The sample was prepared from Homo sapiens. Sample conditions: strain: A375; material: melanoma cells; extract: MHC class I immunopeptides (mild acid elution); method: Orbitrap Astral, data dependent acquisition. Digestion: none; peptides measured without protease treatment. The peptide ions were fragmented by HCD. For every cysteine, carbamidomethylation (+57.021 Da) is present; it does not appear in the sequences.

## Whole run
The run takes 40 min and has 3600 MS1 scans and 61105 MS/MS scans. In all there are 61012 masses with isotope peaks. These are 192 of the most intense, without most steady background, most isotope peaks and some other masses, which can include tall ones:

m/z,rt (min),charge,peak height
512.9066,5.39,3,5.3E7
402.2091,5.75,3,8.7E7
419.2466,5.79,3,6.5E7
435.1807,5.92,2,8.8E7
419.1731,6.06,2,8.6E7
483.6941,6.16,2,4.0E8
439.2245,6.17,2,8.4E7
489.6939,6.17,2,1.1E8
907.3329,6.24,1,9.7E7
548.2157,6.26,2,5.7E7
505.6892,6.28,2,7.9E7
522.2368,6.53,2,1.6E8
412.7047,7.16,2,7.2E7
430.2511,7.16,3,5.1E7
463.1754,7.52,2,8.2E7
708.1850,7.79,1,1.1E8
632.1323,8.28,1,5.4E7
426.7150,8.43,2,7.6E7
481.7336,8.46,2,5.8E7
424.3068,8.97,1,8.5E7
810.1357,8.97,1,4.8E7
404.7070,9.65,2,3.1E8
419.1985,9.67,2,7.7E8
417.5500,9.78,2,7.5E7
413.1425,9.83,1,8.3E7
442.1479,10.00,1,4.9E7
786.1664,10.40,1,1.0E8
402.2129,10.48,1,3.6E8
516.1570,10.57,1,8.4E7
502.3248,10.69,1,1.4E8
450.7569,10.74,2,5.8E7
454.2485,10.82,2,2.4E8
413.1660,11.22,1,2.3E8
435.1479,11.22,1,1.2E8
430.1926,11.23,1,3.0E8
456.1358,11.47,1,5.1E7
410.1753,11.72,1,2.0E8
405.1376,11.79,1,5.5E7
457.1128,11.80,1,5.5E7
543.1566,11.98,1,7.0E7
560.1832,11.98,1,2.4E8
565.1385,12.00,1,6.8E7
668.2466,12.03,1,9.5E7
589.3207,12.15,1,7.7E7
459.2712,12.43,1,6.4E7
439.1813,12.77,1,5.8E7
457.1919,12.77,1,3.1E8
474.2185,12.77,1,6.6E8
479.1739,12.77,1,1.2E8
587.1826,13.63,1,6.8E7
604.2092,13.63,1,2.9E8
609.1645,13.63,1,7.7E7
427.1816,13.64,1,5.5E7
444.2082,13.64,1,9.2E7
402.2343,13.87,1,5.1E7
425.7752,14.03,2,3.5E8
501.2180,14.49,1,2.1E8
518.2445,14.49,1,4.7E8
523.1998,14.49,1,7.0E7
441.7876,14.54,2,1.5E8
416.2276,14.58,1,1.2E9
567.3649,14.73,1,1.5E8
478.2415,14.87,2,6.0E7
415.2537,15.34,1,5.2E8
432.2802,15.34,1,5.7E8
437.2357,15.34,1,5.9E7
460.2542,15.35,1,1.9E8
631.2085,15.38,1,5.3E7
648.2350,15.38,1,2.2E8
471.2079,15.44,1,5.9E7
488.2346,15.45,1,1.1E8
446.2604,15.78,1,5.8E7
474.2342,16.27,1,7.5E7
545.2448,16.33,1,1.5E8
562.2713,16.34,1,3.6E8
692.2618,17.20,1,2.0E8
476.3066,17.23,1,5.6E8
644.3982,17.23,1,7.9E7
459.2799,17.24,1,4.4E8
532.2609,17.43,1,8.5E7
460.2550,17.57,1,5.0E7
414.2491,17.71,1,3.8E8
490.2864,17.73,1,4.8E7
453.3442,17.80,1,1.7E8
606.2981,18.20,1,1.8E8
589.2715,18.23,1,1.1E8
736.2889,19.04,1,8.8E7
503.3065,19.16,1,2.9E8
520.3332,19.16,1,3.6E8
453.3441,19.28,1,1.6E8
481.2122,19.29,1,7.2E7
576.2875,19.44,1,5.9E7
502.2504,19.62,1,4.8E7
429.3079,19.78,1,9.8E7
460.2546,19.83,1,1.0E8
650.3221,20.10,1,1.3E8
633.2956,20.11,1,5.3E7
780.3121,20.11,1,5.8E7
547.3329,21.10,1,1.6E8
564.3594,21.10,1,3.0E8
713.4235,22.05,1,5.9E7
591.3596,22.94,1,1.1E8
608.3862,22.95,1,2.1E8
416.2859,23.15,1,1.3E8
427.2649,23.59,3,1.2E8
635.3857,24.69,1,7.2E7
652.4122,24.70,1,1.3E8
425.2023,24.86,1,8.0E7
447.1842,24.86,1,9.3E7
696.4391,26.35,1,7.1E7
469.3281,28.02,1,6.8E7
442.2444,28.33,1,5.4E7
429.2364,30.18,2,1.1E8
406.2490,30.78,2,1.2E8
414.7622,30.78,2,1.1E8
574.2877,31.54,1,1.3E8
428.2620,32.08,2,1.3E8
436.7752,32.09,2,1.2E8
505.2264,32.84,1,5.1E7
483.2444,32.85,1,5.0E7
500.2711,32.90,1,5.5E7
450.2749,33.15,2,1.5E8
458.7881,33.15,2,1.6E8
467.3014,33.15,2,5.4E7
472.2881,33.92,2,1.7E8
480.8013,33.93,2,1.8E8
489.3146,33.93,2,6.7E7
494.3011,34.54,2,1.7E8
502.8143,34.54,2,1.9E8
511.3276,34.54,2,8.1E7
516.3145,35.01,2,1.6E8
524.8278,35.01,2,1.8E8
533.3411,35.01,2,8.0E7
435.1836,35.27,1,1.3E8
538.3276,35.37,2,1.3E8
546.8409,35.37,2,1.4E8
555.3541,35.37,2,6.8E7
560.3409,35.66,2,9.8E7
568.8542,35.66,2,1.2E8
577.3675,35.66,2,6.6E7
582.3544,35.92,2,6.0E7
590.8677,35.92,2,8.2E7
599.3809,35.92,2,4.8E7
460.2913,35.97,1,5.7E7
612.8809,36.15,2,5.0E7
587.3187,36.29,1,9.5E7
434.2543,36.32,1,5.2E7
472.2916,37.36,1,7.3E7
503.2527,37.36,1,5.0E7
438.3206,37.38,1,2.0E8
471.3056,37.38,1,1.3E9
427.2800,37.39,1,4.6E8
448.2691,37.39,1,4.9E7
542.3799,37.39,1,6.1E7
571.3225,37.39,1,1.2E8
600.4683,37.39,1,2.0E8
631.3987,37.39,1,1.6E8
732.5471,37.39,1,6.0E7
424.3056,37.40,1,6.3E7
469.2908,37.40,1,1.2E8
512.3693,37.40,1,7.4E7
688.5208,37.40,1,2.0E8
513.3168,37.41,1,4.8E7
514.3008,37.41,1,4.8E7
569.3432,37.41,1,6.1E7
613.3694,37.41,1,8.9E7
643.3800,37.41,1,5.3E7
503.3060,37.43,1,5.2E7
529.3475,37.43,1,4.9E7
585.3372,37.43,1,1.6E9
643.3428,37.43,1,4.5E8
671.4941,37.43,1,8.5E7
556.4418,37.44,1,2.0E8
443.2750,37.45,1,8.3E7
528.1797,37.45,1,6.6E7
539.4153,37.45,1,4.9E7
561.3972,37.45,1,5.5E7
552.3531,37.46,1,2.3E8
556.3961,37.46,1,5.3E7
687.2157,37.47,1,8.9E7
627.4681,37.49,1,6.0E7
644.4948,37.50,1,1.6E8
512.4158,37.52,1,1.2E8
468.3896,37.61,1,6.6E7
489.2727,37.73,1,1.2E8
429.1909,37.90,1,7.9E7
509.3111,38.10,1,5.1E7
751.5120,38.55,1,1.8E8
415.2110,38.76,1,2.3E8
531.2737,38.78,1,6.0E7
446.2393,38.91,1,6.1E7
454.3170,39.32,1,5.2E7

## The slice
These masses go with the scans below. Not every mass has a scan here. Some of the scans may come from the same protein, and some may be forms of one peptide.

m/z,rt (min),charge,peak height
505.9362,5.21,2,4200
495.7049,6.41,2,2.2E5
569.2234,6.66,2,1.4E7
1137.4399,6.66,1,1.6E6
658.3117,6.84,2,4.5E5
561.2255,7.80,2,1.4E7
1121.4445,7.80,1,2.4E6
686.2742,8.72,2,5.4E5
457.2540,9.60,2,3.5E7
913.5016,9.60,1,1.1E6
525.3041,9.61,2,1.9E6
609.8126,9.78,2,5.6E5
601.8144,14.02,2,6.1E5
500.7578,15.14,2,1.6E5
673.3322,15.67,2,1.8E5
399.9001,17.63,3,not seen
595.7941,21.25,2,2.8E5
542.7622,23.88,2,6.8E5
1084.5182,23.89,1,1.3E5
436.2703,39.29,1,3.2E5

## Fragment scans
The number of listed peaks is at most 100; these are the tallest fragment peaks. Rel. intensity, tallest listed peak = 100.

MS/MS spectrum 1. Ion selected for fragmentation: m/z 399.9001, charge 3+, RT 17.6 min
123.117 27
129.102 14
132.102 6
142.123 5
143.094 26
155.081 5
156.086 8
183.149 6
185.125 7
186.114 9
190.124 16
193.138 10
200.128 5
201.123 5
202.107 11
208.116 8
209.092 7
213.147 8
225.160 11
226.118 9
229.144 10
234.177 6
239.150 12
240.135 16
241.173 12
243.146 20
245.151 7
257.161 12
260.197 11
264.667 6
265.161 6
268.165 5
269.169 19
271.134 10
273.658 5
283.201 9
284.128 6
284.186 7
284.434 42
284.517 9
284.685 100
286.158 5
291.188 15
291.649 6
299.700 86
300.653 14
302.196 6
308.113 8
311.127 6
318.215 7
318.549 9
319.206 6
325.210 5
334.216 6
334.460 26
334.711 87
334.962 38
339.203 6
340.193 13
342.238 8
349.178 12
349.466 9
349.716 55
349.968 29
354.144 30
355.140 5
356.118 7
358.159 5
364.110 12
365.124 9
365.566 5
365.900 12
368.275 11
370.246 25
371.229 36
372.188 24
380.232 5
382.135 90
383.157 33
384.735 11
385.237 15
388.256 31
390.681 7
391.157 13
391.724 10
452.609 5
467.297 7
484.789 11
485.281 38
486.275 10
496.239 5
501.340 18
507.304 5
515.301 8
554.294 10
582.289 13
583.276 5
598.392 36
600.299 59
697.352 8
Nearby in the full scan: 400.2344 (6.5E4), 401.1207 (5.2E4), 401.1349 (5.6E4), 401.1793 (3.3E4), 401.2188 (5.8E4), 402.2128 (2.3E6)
Candidates, best first:
1. NKELDPIQKL (secure, 99%)
From: ATP synthase peripheral stalk subunit F6, mitochondrial (ATP5PF, P18859)
Ion assignments: 132.10 [y(1)]; 260.20 [y(2)]; 388.26 [y(3)]; 501.34 [y(4)]; 598.39 [y(5)]; 299.70 [y(5)(2+)]; 243.15 [b(2)]; 372.19 [b(3)]; 600.30 [b(5)]; 300.65 [b(5)(2+)]; 697.35 [b(6)]; 349.18 [b(6)(2+)]; 370.25 [y(3)-H2O]; 371.23 [y(3)-NH3]; 291.19 [y(5)-NH3(2+)]; 226.12 [b(2)-NH3]; 582.29 [b(5)-H2O]; 583.28 [b(5)-NH3]; 291.65 [b(5)-H2O(2+)]; 339.20 [PIQ internal]; 358.16 [ELD internal]; 467.30 [PIQK internal]

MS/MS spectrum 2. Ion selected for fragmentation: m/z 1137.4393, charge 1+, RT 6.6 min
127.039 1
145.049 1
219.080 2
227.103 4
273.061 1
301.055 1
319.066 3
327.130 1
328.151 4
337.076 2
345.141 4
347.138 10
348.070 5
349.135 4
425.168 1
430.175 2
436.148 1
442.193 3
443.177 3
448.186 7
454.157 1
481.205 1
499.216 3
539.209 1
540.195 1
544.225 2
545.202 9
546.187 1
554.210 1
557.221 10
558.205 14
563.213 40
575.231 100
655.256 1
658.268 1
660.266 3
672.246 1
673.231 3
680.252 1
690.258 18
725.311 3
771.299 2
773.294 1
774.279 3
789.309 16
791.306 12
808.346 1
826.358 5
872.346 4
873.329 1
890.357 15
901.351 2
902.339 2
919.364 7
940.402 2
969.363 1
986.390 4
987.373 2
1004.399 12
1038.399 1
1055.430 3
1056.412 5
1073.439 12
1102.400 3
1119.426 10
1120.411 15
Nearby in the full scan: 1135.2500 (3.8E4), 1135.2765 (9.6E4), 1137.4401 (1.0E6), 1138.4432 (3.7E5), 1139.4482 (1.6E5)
Candidates, best first:
1. M(ox)AQTDPETND (secure, 99%)
From: Chromatin target of PRMT1 protein (CHTOP, Q9Y3Y2)
Ion assignments: 349.14 [y(3)]; 575.23 [y(5)]; 690.26 [y(6)]; 791.31 [y(7)]; 919.36 [y(8)]; 219.08 [b(2)]; 347.14 [b(3)]; 448.19 [b(4)]; 563.21 [b(5)]; 660.27 [b(6)]; 789.31 [b(7)]; 890.36 [b(8)]; 1004.40 [b(9)]; 557.22 [y(5)-H2O]; 558.21 [y(5)-NH3]; 672.25 [y(6)-H2O]; 673.23 [y(6)-NH3]; 773.29 [y(7)-H2O]; 774.28 [y(7)-NH3]; 901.35 [y(8)-H2O]; 902.34 [y(8)-NH3]; 499.22 [b(5)-CH4SO]; 545.20 [b(5)-H2O]; 546.19 [b(5)-NH3]; 725.31 [b(7)-CH4SO]; 771.30 [b(7)-H2O]; 826.36 [b(8)-CH4SO]; 872.35 [b(8)-H2O]; 873.33 [b(8)-NH3]; 940.40 [b(9)-CH4SO]; 986.39 [b(9)-H2O]; 987.37 [b(9)-NH3]; 1073.44 [p-CH4SO]; 1119.43 [p-H2O]; 1120.41 [p-NH3]; 227.10 [PE internal]; 327.13 [QTD-H2O internal]; 328.15 [PET internal]; 345.14 [QTD internal]; 442.19 [QTDP internal]; 443.18 [TDPE internal]

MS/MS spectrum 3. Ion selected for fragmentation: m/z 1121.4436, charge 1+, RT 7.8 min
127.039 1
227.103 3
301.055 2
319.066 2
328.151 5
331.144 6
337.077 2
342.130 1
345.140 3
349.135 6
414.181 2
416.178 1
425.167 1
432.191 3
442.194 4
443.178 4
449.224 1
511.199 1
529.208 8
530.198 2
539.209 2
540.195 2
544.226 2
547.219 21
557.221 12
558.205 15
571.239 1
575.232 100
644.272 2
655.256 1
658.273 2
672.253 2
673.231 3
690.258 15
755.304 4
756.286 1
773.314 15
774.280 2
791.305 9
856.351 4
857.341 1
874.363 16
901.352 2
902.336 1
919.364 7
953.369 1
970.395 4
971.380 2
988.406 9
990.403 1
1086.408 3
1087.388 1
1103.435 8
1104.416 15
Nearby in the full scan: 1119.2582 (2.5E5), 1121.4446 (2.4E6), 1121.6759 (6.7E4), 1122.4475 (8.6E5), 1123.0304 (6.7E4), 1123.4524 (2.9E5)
Relative to scan 2, the neutral mass is about 16.00 Da lighter. Shared peaks include scan 2's y(3), y(5), y(6), y(7) and y(8). Shifted by that mass: scan 2's b(3) to 331.14, b(4) to 432.19, b(5) to 547.22, b(6) to 644.27, b(7) to 773.31.
Candidates, best first:
1. MAQTDPETND (secure, 99%)
From: Chromatin target of PRMT1 protein (CHTOP, Q9Y3Y2)
Ion assignments: 349.14 [y(3)]; 575.23 [y(5)]; 690.26 [y(6)]; 791.31 [y(7)]; 919.36 [y(8)]; 990.40 [y(9)]; 331.14 [b(3)]; 432.19 [b(4)]; 547.22 [b(5)]; 644.27 [b(6)]; 773.31 [b(7)]; 874.36 [b(8)]; 988.41 [b(9)]; 557.22 [y(5)-H2O]; 558.21 [y(5)-NH3]; 672.25 [y(6)-H2O]; 673.23 [y(6)-NH3]; 774.28 [y(7)-NH3]; 901.35 [y(8)-H2O]; 902.34 [y(8)-NH3]; 529.21 [b(5)-H2O]; 755.30 [b(7)-H2O]; 756.29 [b(7)-NH3]; 856.35 [b(8)-H2O]; 857.34 [b(8)-NH3]; 970.40 [b(9)-H2O]; 971.38 [b(9)-NH3]; 1103.44 [p-H2O]; 1104.42 [p-NH3]; 227.10 [PE internal]; 328.15 [PET internal]; 342.13 [DPE internal]; 345.14 [QTD internal]; 416.18 [AQTD internal]; 442.19 [QTDP internal]; 443.18 [TDPE internal]

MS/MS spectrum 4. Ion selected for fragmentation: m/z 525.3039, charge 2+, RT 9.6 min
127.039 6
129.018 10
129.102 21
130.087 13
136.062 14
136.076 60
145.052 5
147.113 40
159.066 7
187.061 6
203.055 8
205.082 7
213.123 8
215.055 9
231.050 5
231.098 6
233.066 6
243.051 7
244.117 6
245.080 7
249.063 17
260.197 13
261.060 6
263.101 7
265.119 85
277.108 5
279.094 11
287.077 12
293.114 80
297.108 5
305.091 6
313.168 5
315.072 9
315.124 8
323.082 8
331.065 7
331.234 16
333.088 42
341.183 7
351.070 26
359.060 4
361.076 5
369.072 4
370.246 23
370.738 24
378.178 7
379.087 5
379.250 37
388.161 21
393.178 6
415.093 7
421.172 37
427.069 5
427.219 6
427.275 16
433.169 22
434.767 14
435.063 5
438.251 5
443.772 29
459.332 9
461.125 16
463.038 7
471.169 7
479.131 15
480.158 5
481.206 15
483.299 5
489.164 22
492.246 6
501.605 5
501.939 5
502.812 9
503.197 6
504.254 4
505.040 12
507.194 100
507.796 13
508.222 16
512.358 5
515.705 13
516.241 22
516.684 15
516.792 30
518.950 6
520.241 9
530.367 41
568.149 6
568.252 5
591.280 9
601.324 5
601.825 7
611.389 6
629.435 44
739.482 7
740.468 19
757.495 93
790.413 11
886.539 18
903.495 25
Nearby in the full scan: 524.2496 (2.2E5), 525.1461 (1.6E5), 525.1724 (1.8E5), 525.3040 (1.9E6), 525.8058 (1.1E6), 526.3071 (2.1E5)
Candidates, best first:
1. YEQVAKALK (secure, 99%)
From: Chloride intracellular channel protein 1 (CLIC1, O00299)
Ion assignments: 147.11 [y(1)]; 260.20 [y(2)]; 331.23 [y(3)]; 459.33 [y(4)]; 530.37 [y(5)]; 629.44 [y(6)]; 757.50 [y(7)]; 379.25 [y(7)(2+)]; 886.54 [y(8)]; 443.77 [y(8)(2+)]; 293.11 [b(2)]; 421.17 [b(3)]; 520.24 [b(4)]; 591.28 [b(5)]; 790.41 [b(7)]; 903.50 [b(8)]; 129.10 [y(1)-H2O]; 130.09 [y(1)-NH3]; 740.47 [y(7)-NH3]; 370.74 [y(7)-NH3(2+)]; 434.77 [y(8)-H2O(2+)]; 265.12 [a(2)]; 393.18 [a(3)]; 492.25 [a(4)]; 516.79 [p-NH3(2+)]; 370.25 [VAKA internal]; 136.08 [imm(Y)]

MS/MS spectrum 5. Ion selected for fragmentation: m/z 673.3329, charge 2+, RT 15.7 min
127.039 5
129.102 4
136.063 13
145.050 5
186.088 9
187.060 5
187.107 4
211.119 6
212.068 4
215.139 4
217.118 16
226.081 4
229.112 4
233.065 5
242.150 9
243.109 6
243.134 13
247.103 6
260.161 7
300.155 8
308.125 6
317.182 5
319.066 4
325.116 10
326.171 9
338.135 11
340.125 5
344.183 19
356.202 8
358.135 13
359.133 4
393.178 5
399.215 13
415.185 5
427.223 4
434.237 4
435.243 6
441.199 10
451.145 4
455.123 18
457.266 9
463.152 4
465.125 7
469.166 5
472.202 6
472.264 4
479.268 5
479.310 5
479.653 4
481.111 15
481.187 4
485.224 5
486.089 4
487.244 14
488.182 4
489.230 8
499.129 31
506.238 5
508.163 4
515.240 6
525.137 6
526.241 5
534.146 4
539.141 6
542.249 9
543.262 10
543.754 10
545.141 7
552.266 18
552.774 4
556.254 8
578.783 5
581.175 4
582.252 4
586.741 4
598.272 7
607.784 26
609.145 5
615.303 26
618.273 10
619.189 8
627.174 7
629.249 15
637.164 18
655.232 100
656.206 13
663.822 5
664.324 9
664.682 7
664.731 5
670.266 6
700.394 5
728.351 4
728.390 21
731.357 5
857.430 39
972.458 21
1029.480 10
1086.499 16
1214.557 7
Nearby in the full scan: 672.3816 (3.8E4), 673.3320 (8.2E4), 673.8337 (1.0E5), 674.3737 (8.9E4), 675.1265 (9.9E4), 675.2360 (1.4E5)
Candidates, best first:
1. ARQMQLEDGGQL (secure, 99%)
From: Ribosome biogenesis protein SLX9 homolog (SLX9, Q9NSI2)
Ion assignments: 260.16 [y(2)]; 317.18 [y(3)]; 489.23 [y(5)]; 618.27 [y(6)]; 731.36 [y(7)]; 356.20 [b(3)]; 487.24 [b(4)]; 615.30 [b(5)]; 728.39 [b(6)]; 857.43 [b(7)]; 972.46 [b(8)]; 1029.48 [b(9)]; 515.24 [b(9)(2+)]; 1086.50 [b(10)]; 543.75 [b(10)(2+)]; 1214.56 [b(11)]; 607.78 [b(11)(2+)]; 242.15 [y(2)-H2O]; 243.13 [y(2)-NH3]; 300.16 [y(3)-NH3]; 472.20 [y(5)-NH3]; 211.12 [b(2)-NH3]; 598.27 [b(5)-NH3]; 506.24 [b(9)-H2O(2+)]; 700.39 [a(6)]; 664.32 [p-H2O(2+)]; 243.11 [GGQ internal]; 358.14 [DGGQ internal]; 415.19 [LEDG internal]; 359.13 [DGGQ internal M+1]

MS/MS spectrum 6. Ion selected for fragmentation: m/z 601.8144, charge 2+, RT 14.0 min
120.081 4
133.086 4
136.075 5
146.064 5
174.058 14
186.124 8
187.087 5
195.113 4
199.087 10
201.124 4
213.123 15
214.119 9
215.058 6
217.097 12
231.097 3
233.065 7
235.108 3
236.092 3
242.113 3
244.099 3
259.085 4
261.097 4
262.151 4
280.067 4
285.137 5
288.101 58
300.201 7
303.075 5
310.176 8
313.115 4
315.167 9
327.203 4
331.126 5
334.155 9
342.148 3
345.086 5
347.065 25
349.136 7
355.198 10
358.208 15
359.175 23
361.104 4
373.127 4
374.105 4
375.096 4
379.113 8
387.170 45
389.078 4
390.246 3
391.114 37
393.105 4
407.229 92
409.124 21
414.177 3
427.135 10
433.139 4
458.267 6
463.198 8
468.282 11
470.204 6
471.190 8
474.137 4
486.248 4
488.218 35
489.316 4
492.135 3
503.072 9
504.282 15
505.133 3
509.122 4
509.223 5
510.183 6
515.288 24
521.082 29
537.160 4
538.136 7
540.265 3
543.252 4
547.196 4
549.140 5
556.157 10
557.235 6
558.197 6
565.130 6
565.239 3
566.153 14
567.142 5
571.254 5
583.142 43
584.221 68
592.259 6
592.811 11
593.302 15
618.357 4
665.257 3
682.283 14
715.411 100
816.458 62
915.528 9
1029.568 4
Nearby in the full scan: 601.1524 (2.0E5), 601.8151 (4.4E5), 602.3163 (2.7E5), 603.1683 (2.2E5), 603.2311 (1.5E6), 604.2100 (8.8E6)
Candidates, best first:
1. (ac)-MNVTPEVKSR (secure, 99%)
From: G patch domain-containing protein 4 (GPATCH4, Q5T3I0)
Ion assignments: 262.15 [y(2)]; 390.25 [y(3)]; 489.32 [y(4)]; 618.36 [y(5)]; 715.41 [y(6)]; 358.21 [y(6)(2+)]; 816.46 [y(7)]; 915.53 [y(8)]; 458.27 [y(8)(2+)]; 1029.57 [y(9)]; 515.29 [y(9)(2+)]; 174.06 [b(1)]; 288.10 [b(2)]; 387.17 [b(3)]; 488.22 [b(4)]; 470.20 [b(4)-H2O]; 471.19 [b(4)-NH3]; 146.06 [a(1)]; 359.18 [a(3)]; 592.81 [p-H2O(2+)]; 593.30 [p-NH3(2+)]; 315.17 [NVT internal]

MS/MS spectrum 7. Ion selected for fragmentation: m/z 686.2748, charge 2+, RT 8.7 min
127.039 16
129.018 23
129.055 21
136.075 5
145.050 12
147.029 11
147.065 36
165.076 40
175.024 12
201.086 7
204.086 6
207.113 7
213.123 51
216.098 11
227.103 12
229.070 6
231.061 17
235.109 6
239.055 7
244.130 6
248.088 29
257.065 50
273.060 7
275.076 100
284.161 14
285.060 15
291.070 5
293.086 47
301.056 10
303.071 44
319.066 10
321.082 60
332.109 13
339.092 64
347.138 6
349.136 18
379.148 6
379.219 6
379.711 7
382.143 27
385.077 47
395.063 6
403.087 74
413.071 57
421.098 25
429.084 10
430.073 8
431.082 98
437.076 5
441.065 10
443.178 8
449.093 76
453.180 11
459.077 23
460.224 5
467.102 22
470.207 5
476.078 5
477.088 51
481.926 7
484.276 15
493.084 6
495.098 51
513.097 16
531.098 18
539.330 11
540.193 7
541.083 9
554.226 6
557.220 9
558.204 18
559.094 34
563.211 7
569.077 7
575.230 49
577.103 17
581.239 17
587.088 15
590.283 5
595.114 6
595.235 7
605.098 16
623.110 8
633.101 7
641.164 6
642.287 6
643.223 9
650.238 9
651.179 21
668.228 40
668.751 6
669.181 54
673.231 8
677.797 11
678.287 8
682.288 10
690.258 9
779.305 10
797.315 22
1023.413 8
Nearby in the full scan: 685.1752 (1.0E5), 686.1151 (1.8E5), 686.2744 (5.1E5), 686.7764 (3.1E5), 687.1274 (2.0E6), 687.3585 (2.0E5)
Relative to scan 2, this peptide measures about 234.10 Da heavier. The peaks in common include that scan's y(3), y(5) and y(6). Moved by the same mass: scan 2's b(2) to 453.18 (b(4) here), b(3) to 581.24 (b(5) here), b(4) to 682.29 (b(6) here), b(5) to 797.32 (b(7) here), b(7) to 1023.41 (b(9) here).
Candidates, best first:
1. AYM(ox)AQTDPETND (probable, 90%)
From: Chromatin target of PRMT1 protein (CHTOP, Q9Y3Y2)
Ion assignments: 248.09 [y(2)]; 349.14 [y(3)]; 575.23 [y(5)]; 690.26 [y(6)]; 235.11 [b(2)]; 382.14 [b(3)]; 453.18 [b(4)]; 581.24 [b(5)]; 682.29 [b(6)]; 797.32 [b(7)]; 1023.41 [b(9)]; 231.06 [y(2)-NH3]; 332.11 [y(3)-NH3]; 557.22 [y(5)-H2O]; 558.20 [y(5)-NH3]; 673.23 [y(6)-NH3]; 779.31 [b(7)-H2O]; 207.11 [a(2)]; 136.08 [imm(Y)]

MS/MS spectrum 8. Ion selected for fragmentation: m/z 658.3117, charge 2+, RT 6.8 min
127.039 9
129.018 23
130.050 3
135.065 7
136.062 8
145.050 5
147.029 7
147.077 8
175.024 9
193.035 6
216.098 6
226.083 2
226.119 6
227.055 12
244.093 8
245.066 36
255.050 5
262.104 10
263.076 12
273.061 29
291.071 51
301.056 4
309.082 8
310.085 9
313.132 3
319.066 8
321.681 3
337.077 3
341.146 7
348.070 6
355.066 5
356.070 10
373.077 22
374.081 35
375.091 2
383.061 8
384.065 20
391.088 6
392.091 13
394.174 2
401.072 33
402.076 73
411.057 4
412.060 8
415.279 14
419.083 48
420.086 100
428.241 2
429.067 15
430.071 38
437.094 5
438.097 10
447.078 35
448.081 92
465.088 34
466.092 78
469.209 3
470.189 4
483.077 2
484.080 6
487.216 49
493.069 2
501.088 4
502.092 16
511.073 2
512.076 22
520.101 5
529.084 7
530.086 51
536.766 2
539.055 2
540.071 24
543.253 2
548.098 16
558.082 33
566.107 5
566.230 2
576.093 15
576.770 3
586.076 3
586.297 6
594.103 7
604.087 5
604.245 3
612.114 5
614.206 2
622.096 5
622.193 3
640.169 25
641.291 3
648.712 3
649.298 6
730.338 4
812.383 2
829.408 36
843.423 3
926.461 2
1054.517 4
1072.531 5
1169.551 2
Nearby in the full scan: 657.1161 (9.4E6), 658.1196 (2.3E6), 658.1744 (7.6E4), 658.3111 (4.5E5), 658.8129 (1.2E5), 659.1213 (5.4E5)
Candidates, best first:
1. NETQKEVPQDQ (probable, 90%)
From: Small ribosomal subunit protein mS23 (MRPS23, Q9Y3D9)
Ion assignments: 147.08 [y(1)]; 262.10 [y(2)]; 487.22 [y(4)]; 843.42 [y(7)]; 1072.53 [y(9)]; 536.77 [y(9)(2+)]; 244.09 [b(2)]; 730.34 [b(6)]; 829.41 [b(7)]; 926.46 [b(8)]; 1054.52 [b(9)]; 1169.55 [b(10)]; 130.05 [y(1)-NH3]; 469.21 [y(4)-H2O]; 470.19 [y(4)-NH3]; 226.08 [b(2)-H2O]; 812.38 [b(7)-NH3]; 216.10 [a(2)]

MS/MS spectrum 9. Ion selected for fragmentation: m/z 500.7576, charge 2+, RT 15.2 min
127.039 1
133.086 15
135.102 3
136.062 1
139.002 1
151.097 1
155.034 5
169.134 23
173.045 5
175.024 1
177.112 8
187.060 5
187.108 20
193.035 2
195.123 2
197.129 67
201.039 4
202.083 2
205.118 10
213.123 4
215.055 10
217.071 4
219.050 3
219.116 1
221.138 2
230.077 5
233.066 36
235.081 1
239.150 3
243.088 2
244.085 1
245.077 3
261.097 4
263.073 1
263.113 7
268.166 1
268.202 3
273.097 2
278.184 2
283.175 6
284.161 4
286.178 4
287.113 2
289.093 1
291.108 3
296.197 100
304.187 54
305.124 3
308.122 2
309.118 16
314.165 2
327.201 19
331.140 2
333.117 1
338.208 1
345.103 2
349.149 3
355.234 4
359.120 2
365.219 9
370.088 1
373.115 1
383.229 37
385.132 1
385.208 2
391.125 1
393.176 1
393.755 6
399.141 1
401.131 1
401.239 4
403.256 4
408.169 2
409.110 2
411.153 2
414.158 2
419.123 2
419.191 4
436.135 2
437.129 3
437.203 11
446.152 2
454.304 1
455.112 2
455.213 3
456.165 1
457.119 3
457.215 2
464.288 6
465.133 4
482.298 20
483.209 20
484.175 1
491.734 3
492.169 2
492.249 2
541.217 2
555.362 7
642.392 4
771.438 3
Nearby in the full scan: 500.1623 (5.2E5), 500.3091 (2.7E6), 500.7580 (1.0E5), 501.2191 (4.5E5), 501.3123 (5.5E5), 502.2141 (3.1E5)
Candidates, best first:
1. NDESPLGLR (probable, 90%)
From: Rho guanine nucleotide exchange factor 2 (ARHGEF2, Q92974)
Ion assignments: 555.36 [y(5)]; 278.18 [y(5)(2+)]; 642.39 [y(6)]; 771.44 [y(7)]; 230.08 [b(2)]; 359.12 [b(3)]; 446.15 [b(4)]; 202.08 [a(2)]

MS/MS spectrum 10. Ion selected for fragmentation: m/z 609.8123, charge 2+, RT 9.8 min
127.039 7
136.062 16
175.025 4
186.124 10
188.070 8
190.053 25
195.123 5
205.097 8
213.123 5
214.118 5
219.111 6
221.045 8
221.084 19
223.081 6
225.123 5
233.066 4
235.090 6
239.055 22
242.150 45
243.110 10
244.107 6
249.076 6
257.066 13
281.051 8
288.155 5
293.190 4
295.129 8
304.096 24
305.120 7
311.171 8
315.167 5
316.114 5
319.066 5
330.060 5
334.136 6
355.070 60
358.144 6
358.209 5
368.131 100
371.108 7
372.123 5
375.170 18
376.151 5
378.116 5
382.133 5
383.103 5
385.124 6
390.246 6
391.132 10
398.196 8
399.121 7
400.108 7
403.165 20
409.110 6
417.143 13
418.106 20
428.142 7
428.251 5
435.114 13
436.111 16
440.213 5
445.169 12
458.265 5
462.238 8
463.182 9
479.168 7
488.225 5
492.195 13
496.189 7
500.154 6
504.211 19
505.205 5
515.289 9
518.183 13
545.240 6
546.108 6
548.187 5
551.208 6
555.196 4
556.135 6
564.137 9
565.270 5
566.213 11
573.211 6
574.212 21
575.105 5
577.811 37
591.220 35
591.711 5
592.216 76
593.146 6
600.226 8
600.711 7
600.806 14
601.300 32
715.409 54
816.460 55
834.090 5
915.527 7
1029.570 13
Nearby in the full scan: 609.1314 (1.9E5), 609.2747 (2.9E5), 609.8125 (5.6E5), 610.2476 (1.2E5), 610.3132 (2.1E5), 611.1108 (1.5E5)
Compared with scan 6, this peptide measures about 16.00 Da heavier. Shared peaks include scan 6's y(3), y(6), y(6)(2+), y(7), y(8), y(8)(2+), y(9) and y(9)(2+). Moved by the same mass: that scan's b(1) to 190.05, b(2) to 304.10, b(3) to 403.17, b(4) to 504.21.
Candidates, best first:
1. (ac)-M(ox)NVTPEVKSR (secure, 99%)
From: G patch domain-containing protein 4 (GPATCH4, Q5T3I0)
Ion assignments: 390.25 [y(3)]; 715.41 [y(6)]; 358.21 [y(6)(2+)]; 816.46 [y(7)]; 915.53 [y(8)]; 458.27 [y(8)(2+)]; 1029.57 [y(9)]; 515.29 [y(9)(2+)]; 190.05 [b(1)]; 304.10 [b(2)]; 403.17 [b(3)]; 504.21 [b(4)]; 440.21 [b(4)-CH4SO]; 375.17 [a(3)]; 577.81 [p-CH4SO(2+)]; 600.81 [p-H2O(2+)]; 601.30 [p-NH3(2+)]; 315.17 [NVT internal]

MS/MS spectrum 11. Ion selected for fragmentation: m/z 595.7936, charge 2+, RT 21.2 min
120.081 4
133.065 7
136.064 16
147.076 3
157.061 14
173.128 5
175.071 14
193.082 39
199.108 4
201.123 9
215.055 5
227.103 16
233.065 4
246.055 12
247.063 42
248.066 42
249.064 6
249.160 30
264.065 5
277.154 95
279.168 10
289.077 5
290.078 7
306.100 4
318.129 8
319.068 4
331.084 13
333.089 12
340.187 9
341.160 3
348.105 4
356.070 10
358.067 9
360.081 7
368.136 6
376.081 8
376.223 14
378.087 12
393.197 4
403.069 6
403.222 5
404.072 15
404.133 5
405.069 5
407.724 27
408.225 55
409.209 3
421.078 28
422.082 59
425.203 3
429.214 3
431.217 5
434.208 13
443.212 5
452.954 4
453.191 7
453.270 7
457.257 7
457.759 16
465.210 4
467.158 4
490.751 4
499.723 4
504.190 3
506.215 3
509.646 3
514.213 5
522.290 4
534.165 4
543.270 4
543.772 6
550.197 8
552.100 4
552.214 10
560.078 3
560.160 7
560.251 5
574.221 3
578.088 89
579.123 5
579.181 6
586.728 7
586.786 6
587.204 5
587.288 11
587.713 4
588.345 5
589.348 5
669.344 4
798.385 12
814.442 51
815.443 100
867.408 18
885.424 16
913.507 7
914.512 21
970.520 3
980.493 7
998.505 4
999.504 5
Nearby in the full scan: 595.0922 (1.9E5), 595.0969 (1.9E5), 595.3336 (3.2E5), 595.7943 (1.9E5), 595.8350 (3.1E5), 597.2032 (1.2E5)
Candidates, best first:
1. PEILTDESLSS (probable, 90%)
From: ATP synthase F(0) complex subunit C2, mitochondrial (ATP5MC2, Q06055)
Ion assignments: 193.08 [y(2)]; 393.20 [y(4)]; 227.10 [b(2)]; 340.19 [b(3)]; 453.27 [b(4)]; 669.34 [b(6)]; 798.39 [b(7)]; 885.42 [b(8)]; 998.51 [b(9)]; 175.07 [y(2)-H2O]; 867.41 [b(8)-H2O]; 980.49 [b(9)-H2O]; 199.11 [a(2)]; 970.52 [a(9)]; 586.79 [p-H2O(2+)]; 999.50 [b(9) M+1]

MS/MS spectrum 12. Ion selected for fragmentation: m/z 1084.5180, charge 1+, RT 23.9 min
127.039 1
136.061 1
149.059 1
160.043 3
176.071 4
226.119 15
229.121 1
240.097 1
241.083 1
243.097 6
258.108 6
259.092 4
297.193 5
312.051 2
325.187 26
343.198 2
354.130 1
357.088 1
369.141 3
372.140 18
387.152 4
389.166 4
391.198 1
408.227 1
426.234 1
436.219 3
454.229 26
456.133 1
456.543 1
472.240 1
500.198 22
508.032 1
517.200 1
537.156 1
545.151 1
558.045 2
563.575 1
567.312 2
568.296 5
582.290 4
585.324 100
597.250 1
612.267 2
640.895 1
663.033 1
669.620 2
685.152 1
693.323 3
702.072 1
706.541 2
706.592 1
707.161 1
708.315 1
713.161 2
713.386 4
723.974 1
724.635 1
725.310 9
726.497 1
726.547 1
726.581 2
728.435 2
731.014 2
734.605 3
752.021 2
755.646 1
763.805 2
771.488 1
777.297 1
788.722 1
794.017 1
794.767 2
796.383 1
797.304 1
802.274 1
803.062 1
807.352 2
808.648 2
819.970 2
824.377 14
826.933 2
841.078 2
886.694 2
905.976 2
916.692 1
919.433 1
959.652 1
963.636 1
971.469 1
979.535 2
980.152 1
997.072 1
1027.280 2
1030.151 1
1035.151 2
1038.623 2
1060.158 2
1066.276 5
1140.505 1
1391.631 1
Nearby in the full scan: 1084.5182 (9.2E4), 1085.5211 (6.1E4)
Candidates, best first:
1. (ac)-AEEQPQVEL (secure, 99%)
From: Chloride intracellular channel protein 1 (CLIC1, O00299)
Ion assignments: 585.32 [y(5)]; 713.39 [y(6)]; 971.47 [y(8)]; 243.10 [b(2)]; 372.14 [b(3)]; 500.20 [b(4)]; 597.25 [b(5)]; 725.31 [b(6)]; 824.38 [b(7)]; 567.31 [y(5)-H2O]; 568.30 [y(5)-NH3]; 807.35 [b(7)-NH3]; 796.38 [a(7)]; 226.12 [QP internal]; 229.12 [VE internal]; 240.10 [EQ-H2O internal]; 241.08 [EE-H2O internal]; 258.11 [EQ internal]; 259.09 [EE internal]; 325.19 [PQV internal]; 369.14 [EEQ-H2O internal]; 387.15 [EEQ internal]; 454.23 [PQVE internal]

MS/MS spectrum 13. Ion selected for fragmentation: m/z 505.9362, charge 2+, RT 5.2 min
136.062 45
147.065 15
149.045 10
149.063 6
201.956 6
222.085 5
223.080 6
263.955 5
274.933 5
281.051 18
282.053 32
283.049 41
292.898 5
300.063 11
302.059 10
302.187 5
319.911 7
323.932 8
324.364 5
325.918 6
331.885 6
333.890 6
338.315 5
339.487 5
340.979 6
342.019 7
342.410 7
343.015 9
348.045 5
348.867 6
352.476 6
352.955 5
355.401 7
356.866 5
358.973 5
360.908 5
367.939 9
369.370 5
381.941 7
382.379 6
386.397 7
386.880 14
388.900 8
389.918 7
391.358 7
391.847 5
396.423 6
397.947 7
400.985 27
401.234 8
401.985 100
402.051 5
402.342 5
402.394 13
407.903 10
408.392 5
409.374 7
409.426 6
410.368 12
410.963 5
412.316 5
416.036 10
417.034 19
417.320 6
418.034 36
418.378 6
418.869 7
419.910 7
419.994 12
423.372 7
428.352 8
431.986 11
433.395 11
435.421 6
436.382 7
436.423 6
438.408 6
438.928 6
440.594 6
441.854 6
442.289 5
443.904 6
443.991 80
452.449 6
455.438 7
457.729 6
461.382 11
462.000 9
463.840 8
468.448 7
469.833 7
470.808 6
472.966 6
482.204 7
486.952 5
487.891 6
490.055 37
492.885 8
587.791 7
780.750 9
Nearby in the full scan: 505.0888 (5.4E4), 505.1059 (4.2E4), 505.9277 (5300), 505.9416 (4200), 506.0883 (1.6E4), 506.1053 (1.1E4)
Candidates, best first: unassigned

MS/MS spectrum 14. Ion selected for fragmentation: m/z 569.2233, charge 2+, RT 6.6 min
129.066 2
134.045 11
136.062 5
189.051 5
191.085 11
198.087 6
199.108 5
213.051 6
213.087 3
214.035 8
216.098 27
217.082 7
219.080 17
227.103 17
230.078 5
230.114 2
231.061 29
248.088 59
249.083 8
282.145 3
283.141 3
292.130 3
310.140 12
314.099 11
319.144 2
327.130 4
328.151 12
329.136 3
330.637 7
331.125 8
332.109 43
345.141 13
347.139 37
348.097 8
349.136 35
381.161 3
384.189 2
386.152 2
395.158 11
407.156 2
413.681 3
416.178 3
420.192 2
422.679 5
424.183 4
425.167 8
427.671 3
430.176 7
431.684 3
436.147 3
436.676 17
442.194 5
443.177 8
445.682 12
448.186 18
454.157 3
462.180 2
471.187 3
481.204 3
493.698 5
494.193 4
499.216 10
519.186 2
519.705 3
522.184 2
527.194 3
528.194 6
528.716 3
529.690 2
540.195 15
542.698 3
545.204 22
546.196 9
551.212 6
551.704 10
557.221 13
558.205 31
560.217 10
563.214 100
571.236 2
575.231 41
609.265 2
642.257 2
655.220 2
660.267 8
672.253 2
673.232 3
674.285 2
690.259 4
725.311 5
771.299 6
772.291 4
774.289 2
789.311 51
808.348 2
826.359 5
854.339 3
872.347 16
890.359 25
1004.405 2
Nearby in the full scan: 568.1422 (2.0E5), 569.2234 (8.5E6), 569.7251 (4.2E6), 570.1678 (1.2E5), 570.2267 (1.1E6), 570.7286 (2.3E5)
Same neutral mass as scan 2, in a different charge state and at about the same time. Recurring here: scan 2's b(5), b(6), b(7), b(8), b(9), y(3), y(5) and y(6).
Candidates, best first:
1. M(ox)AQTDPETND (secure, 99%)
From: Chromatin target of PRMT1 protein (CHTOP, Q9Y3Y2)
Ion assignments: 134.05 [y(1)]; 248.09 [y(2)]; 349.14 [y(3)]; 575.23 [y(5)]; 690.26 [y(6)]; 219.08 [b(2)]; 347.14 [b(3)]; 448.19 [b(4)]; 563.21 [b(5)]; 660.27 [b(6)]; 789.31 [b(7)]; 890.36 [b(8)]; 1004.41 [b(9)]; 230.08 [y(2)-H2O]; 231.06 [y(2)-NH3]; 331.13 [y(3)-H2O]; 332.11 [y(3)-NH3]; 557.22 [y(5)-H2O]; 558.21 [y(5)-NH3]; 672.25 [y(6)-H2O]; 673.23 [y(6)-NH3]; 283.14 [b(3)-CH4SO]; 384.19 [b(4)-CH4SO]; 430.18 [b(4)-H2O]; 499.22 [b(5)-CH4SO]; 545.20 [b(5)-H2O]; 642.26 [b(6)-H2O]; 725.31 [b(7)-CH4SO]; 771.30 [b(7)-H2O]; 826.36 [b(8)-CH4SO]; 872.35 [b(8)-H2O]; 191.09 [a(2)]; 319.14 [a(3)]; 420.19 [a(4)]; 560.22 [p-H2O(2+)]; 198.09 [TN-H2O internal]; 199.11 [PE-CO internal]; 213.09 [DP internal]; 216.10 [TN internal]; 217.08 [TD internal]; 227.10 [PE internal]; 230.11 [QT internal]; 310.14 [PET-H2O internal]; 327.13 [QTD-H2O internal]; 328.15 [PET internal]; 345.14 [QTD internal]; 416.18 [AQTD internal]; 442.19 [QTDP internal]; 443.18 [TDPE internal]; 772.29 [b(7)-H2O M+1]

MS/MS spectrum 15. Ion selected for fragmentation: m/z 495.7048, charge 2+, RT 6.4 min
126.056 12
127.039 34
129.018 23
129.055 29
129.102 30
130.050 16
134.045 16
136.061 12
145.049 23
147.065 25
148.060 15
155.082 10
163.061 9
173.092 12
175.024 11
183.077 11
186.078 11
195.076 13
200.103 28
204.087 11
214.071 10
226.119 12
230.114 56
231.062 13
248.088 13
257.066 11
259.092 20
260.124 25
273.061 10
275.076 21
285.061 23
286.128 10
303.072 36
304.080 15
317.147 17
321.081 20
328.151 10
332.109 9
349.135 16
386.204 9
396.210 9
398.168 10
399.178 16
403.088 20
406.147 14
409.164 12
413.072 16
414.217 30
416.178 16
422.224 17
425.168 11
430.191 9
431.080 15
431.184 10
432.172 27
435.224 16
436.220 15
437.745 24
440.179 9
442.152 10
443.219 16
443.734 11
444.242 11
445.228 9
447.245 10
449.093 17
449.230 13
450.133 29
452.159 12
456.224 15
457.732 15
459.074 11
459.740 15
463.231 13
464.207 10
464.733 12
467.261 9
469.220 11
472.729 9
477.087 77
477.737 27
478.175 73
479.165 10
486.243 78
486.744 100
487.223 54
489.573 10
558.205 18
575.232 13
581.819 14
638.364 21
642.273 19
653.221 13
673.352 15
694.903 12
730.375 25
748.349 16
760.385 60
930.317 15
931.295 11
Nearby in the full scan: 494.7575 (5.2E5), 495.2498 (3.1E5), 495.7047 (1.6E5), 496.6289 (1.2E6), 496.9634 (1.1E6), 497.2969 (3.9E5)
Compared with scan 3, this peptide measures about 131.04 Da lighter. The peaks in common include scan 3's y(3) and y(5). Shifted by that mass: that scan's b(3) to 200.10 (b(2) here), b(5) to 416.18 (b(4) here), b(7) to 642.27 (b(6) here).
Candidates, best first:
1. AQTDPETND (probable, 90%)
From: Chromatin target of PRMT1 protein (CHTOP, Q9Y3Y2)
Ion assignments: 134.05 [y(1)]; 248.09 [y(2)]; 349.14 [y(3)]; 478.18 [y(4)]; 575.23 [y(5)]; 200.10 [b(2)]; 416.18 [b(4)]; 642.27 [b(6)]; 231.06 [y(2)-NH3]; 332.11 [y(3)-NH3]; 558.21 [y(5)-NH3]; 183.08 [b(2)-NH3]; 398.17 [b(4)-H2O]

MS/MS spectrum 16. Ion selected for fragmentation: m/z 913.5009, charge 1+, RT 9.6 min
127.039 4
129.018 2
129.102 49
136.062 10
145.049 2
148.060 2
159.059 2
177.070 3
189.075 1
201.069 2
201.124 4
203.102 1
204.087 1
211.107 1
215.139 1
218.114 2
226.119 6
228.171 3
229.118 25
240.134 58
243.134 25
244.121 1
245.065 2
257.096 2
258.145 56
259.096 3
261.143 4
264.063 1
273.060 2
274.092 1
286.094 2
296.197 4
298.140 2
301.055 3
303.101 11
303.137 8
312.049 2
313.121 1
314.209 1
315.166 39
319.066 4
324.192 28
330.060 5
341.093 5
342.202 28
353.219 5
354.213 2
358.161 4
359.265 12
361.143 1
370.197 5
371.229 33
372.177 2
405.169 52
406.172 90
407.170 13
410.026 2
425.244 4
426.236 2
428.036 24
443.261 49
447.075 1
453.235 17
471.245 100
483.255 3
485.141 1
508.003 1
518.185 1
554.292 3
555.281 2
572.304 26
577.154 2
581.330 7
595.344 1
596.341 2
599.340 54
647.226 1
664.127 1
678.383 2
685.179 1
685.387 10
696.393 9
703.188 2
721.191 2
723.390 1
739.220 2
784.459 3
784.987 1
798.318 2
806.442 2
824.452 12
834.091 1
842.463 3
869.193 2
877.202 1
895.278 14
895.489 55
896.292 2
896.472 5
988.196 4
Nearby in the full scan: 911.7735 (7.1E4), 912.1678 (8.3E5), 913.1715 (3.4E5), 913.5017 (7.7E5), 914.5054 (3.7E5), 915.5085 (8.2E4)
Candidates, best first:
1. EVIEKPQA (secure, 99%)
From: ATP synthase peripheral stalk subunit F6, mitochondrial (ATP5PF, P18859)
Ion assignments: 218.11 [y(2)]; 315.17 [y(3)]; 443.26 [y(4)]; 572.30 [y(5)]; 685.39 [y(6)]; 784.46 [y(7)]; 229.12 [b(2)]; 342.20 [b(3)]; 471.25 [b(4)]; 599.34 [b(5)]; 696.39 [b(6)]; 824.45 [b(7)]; 425.24 [y(4)-H2O]; 426.24 [y(4)-NH3]; 554.29 [y(5)-H2O]; 555.28 [y(5)-NH3]; 453.24 [b(4)-H2O]; 581.33 [b(5)-H2O]; 678.38 [b(6)-H2O]; 806.44 [b(7)-H2O]; 201.12 [a(2)]; 314.21 [a(3)]; 895.49 [p-H2O]; 896.47 [p-NH3]; 215.14 [IE-CO internal]; 226.12 [PQ internal]; 240.13 [EK-H2O internal]; 243.13 [IE internal]; 258.15 [EK internal]; 353.22 [IEK-H2O internal]; 354.21 [KPQ internal]; 371.23 [IEK internal]; 483.26 [EKPQ internal]

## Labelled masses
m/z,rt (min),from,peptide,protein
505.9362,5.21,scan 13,unknown,-
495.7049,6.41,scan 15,AQTDPETND,CHTOP
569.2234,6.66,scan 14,M(ox)AQTDPETND,CHTOP
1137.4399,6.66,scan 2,M(ox)AQTDPETND,CHTOP
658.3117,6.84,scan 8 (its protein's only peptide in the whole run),NETQKEVPQDQ,MRPS23 (rests on one peptide)
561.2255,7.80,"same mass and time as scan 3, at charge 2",MAQTDPETND,CHTOP
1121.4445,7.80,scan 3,MAQTDPETND,CHTOP
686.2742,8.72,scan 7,AYM(ox)AQTDPETND,CHTOP
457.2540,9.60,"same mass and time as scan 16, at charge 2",EVIEKPQA,ATP5PF
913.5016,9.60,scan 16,EVIEKPQA,ATP5PF
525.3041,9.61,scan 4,YEQVAKALK,CLIC1
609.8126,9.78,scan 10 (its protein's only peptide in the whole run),(ac)-M(ox)NVTPEVKSR,GPATCH4 (rests on one peptide)
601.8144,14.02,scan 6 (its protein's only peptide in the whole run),(ac)-MNVTPEVKSR,GPATCH4 (rests on one peptide)
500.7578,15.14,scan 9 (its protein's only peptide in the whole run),NDESPLGLR,ARHGEF2 (rests on one peptide)
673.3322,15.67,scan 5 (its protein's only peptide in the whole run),ARQMQLEDGGQL,SLX9 (rests on one peptide)
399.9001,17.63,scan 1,NKELDPIQKL,ATP5PF
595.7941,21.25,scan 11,PEILTDESLSS,ATP5MC2
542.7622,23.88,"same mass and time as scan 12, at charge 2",(ac)-AEEQPQVEL,CLIC1
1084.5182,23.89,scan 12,(ac)-AEEQPQVEL,CLIC1
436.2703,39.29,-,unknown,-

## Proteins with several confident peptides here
- Scans 1 and 16: 2 peptides of ATP synthase peripheral stalk subunit F6, mitochondrial (ATP5PF, P18859). These scans cover residues 33-42 and 101-108 of its 108 residues.
- Scans 2, 3, 7, 14 and 15: 3 peptides of Chromatin target of PRMT1 protein (CHTOP, Q9Y3Y2). These scans cover residues 237-248 of its 248 residues.
- Scans 4 and 12: 2 peptides of Chloride intracellular channel protein 1 (CLIC1, O00299). These scans cover residues 2-10 and 233-241 of its 241 residues.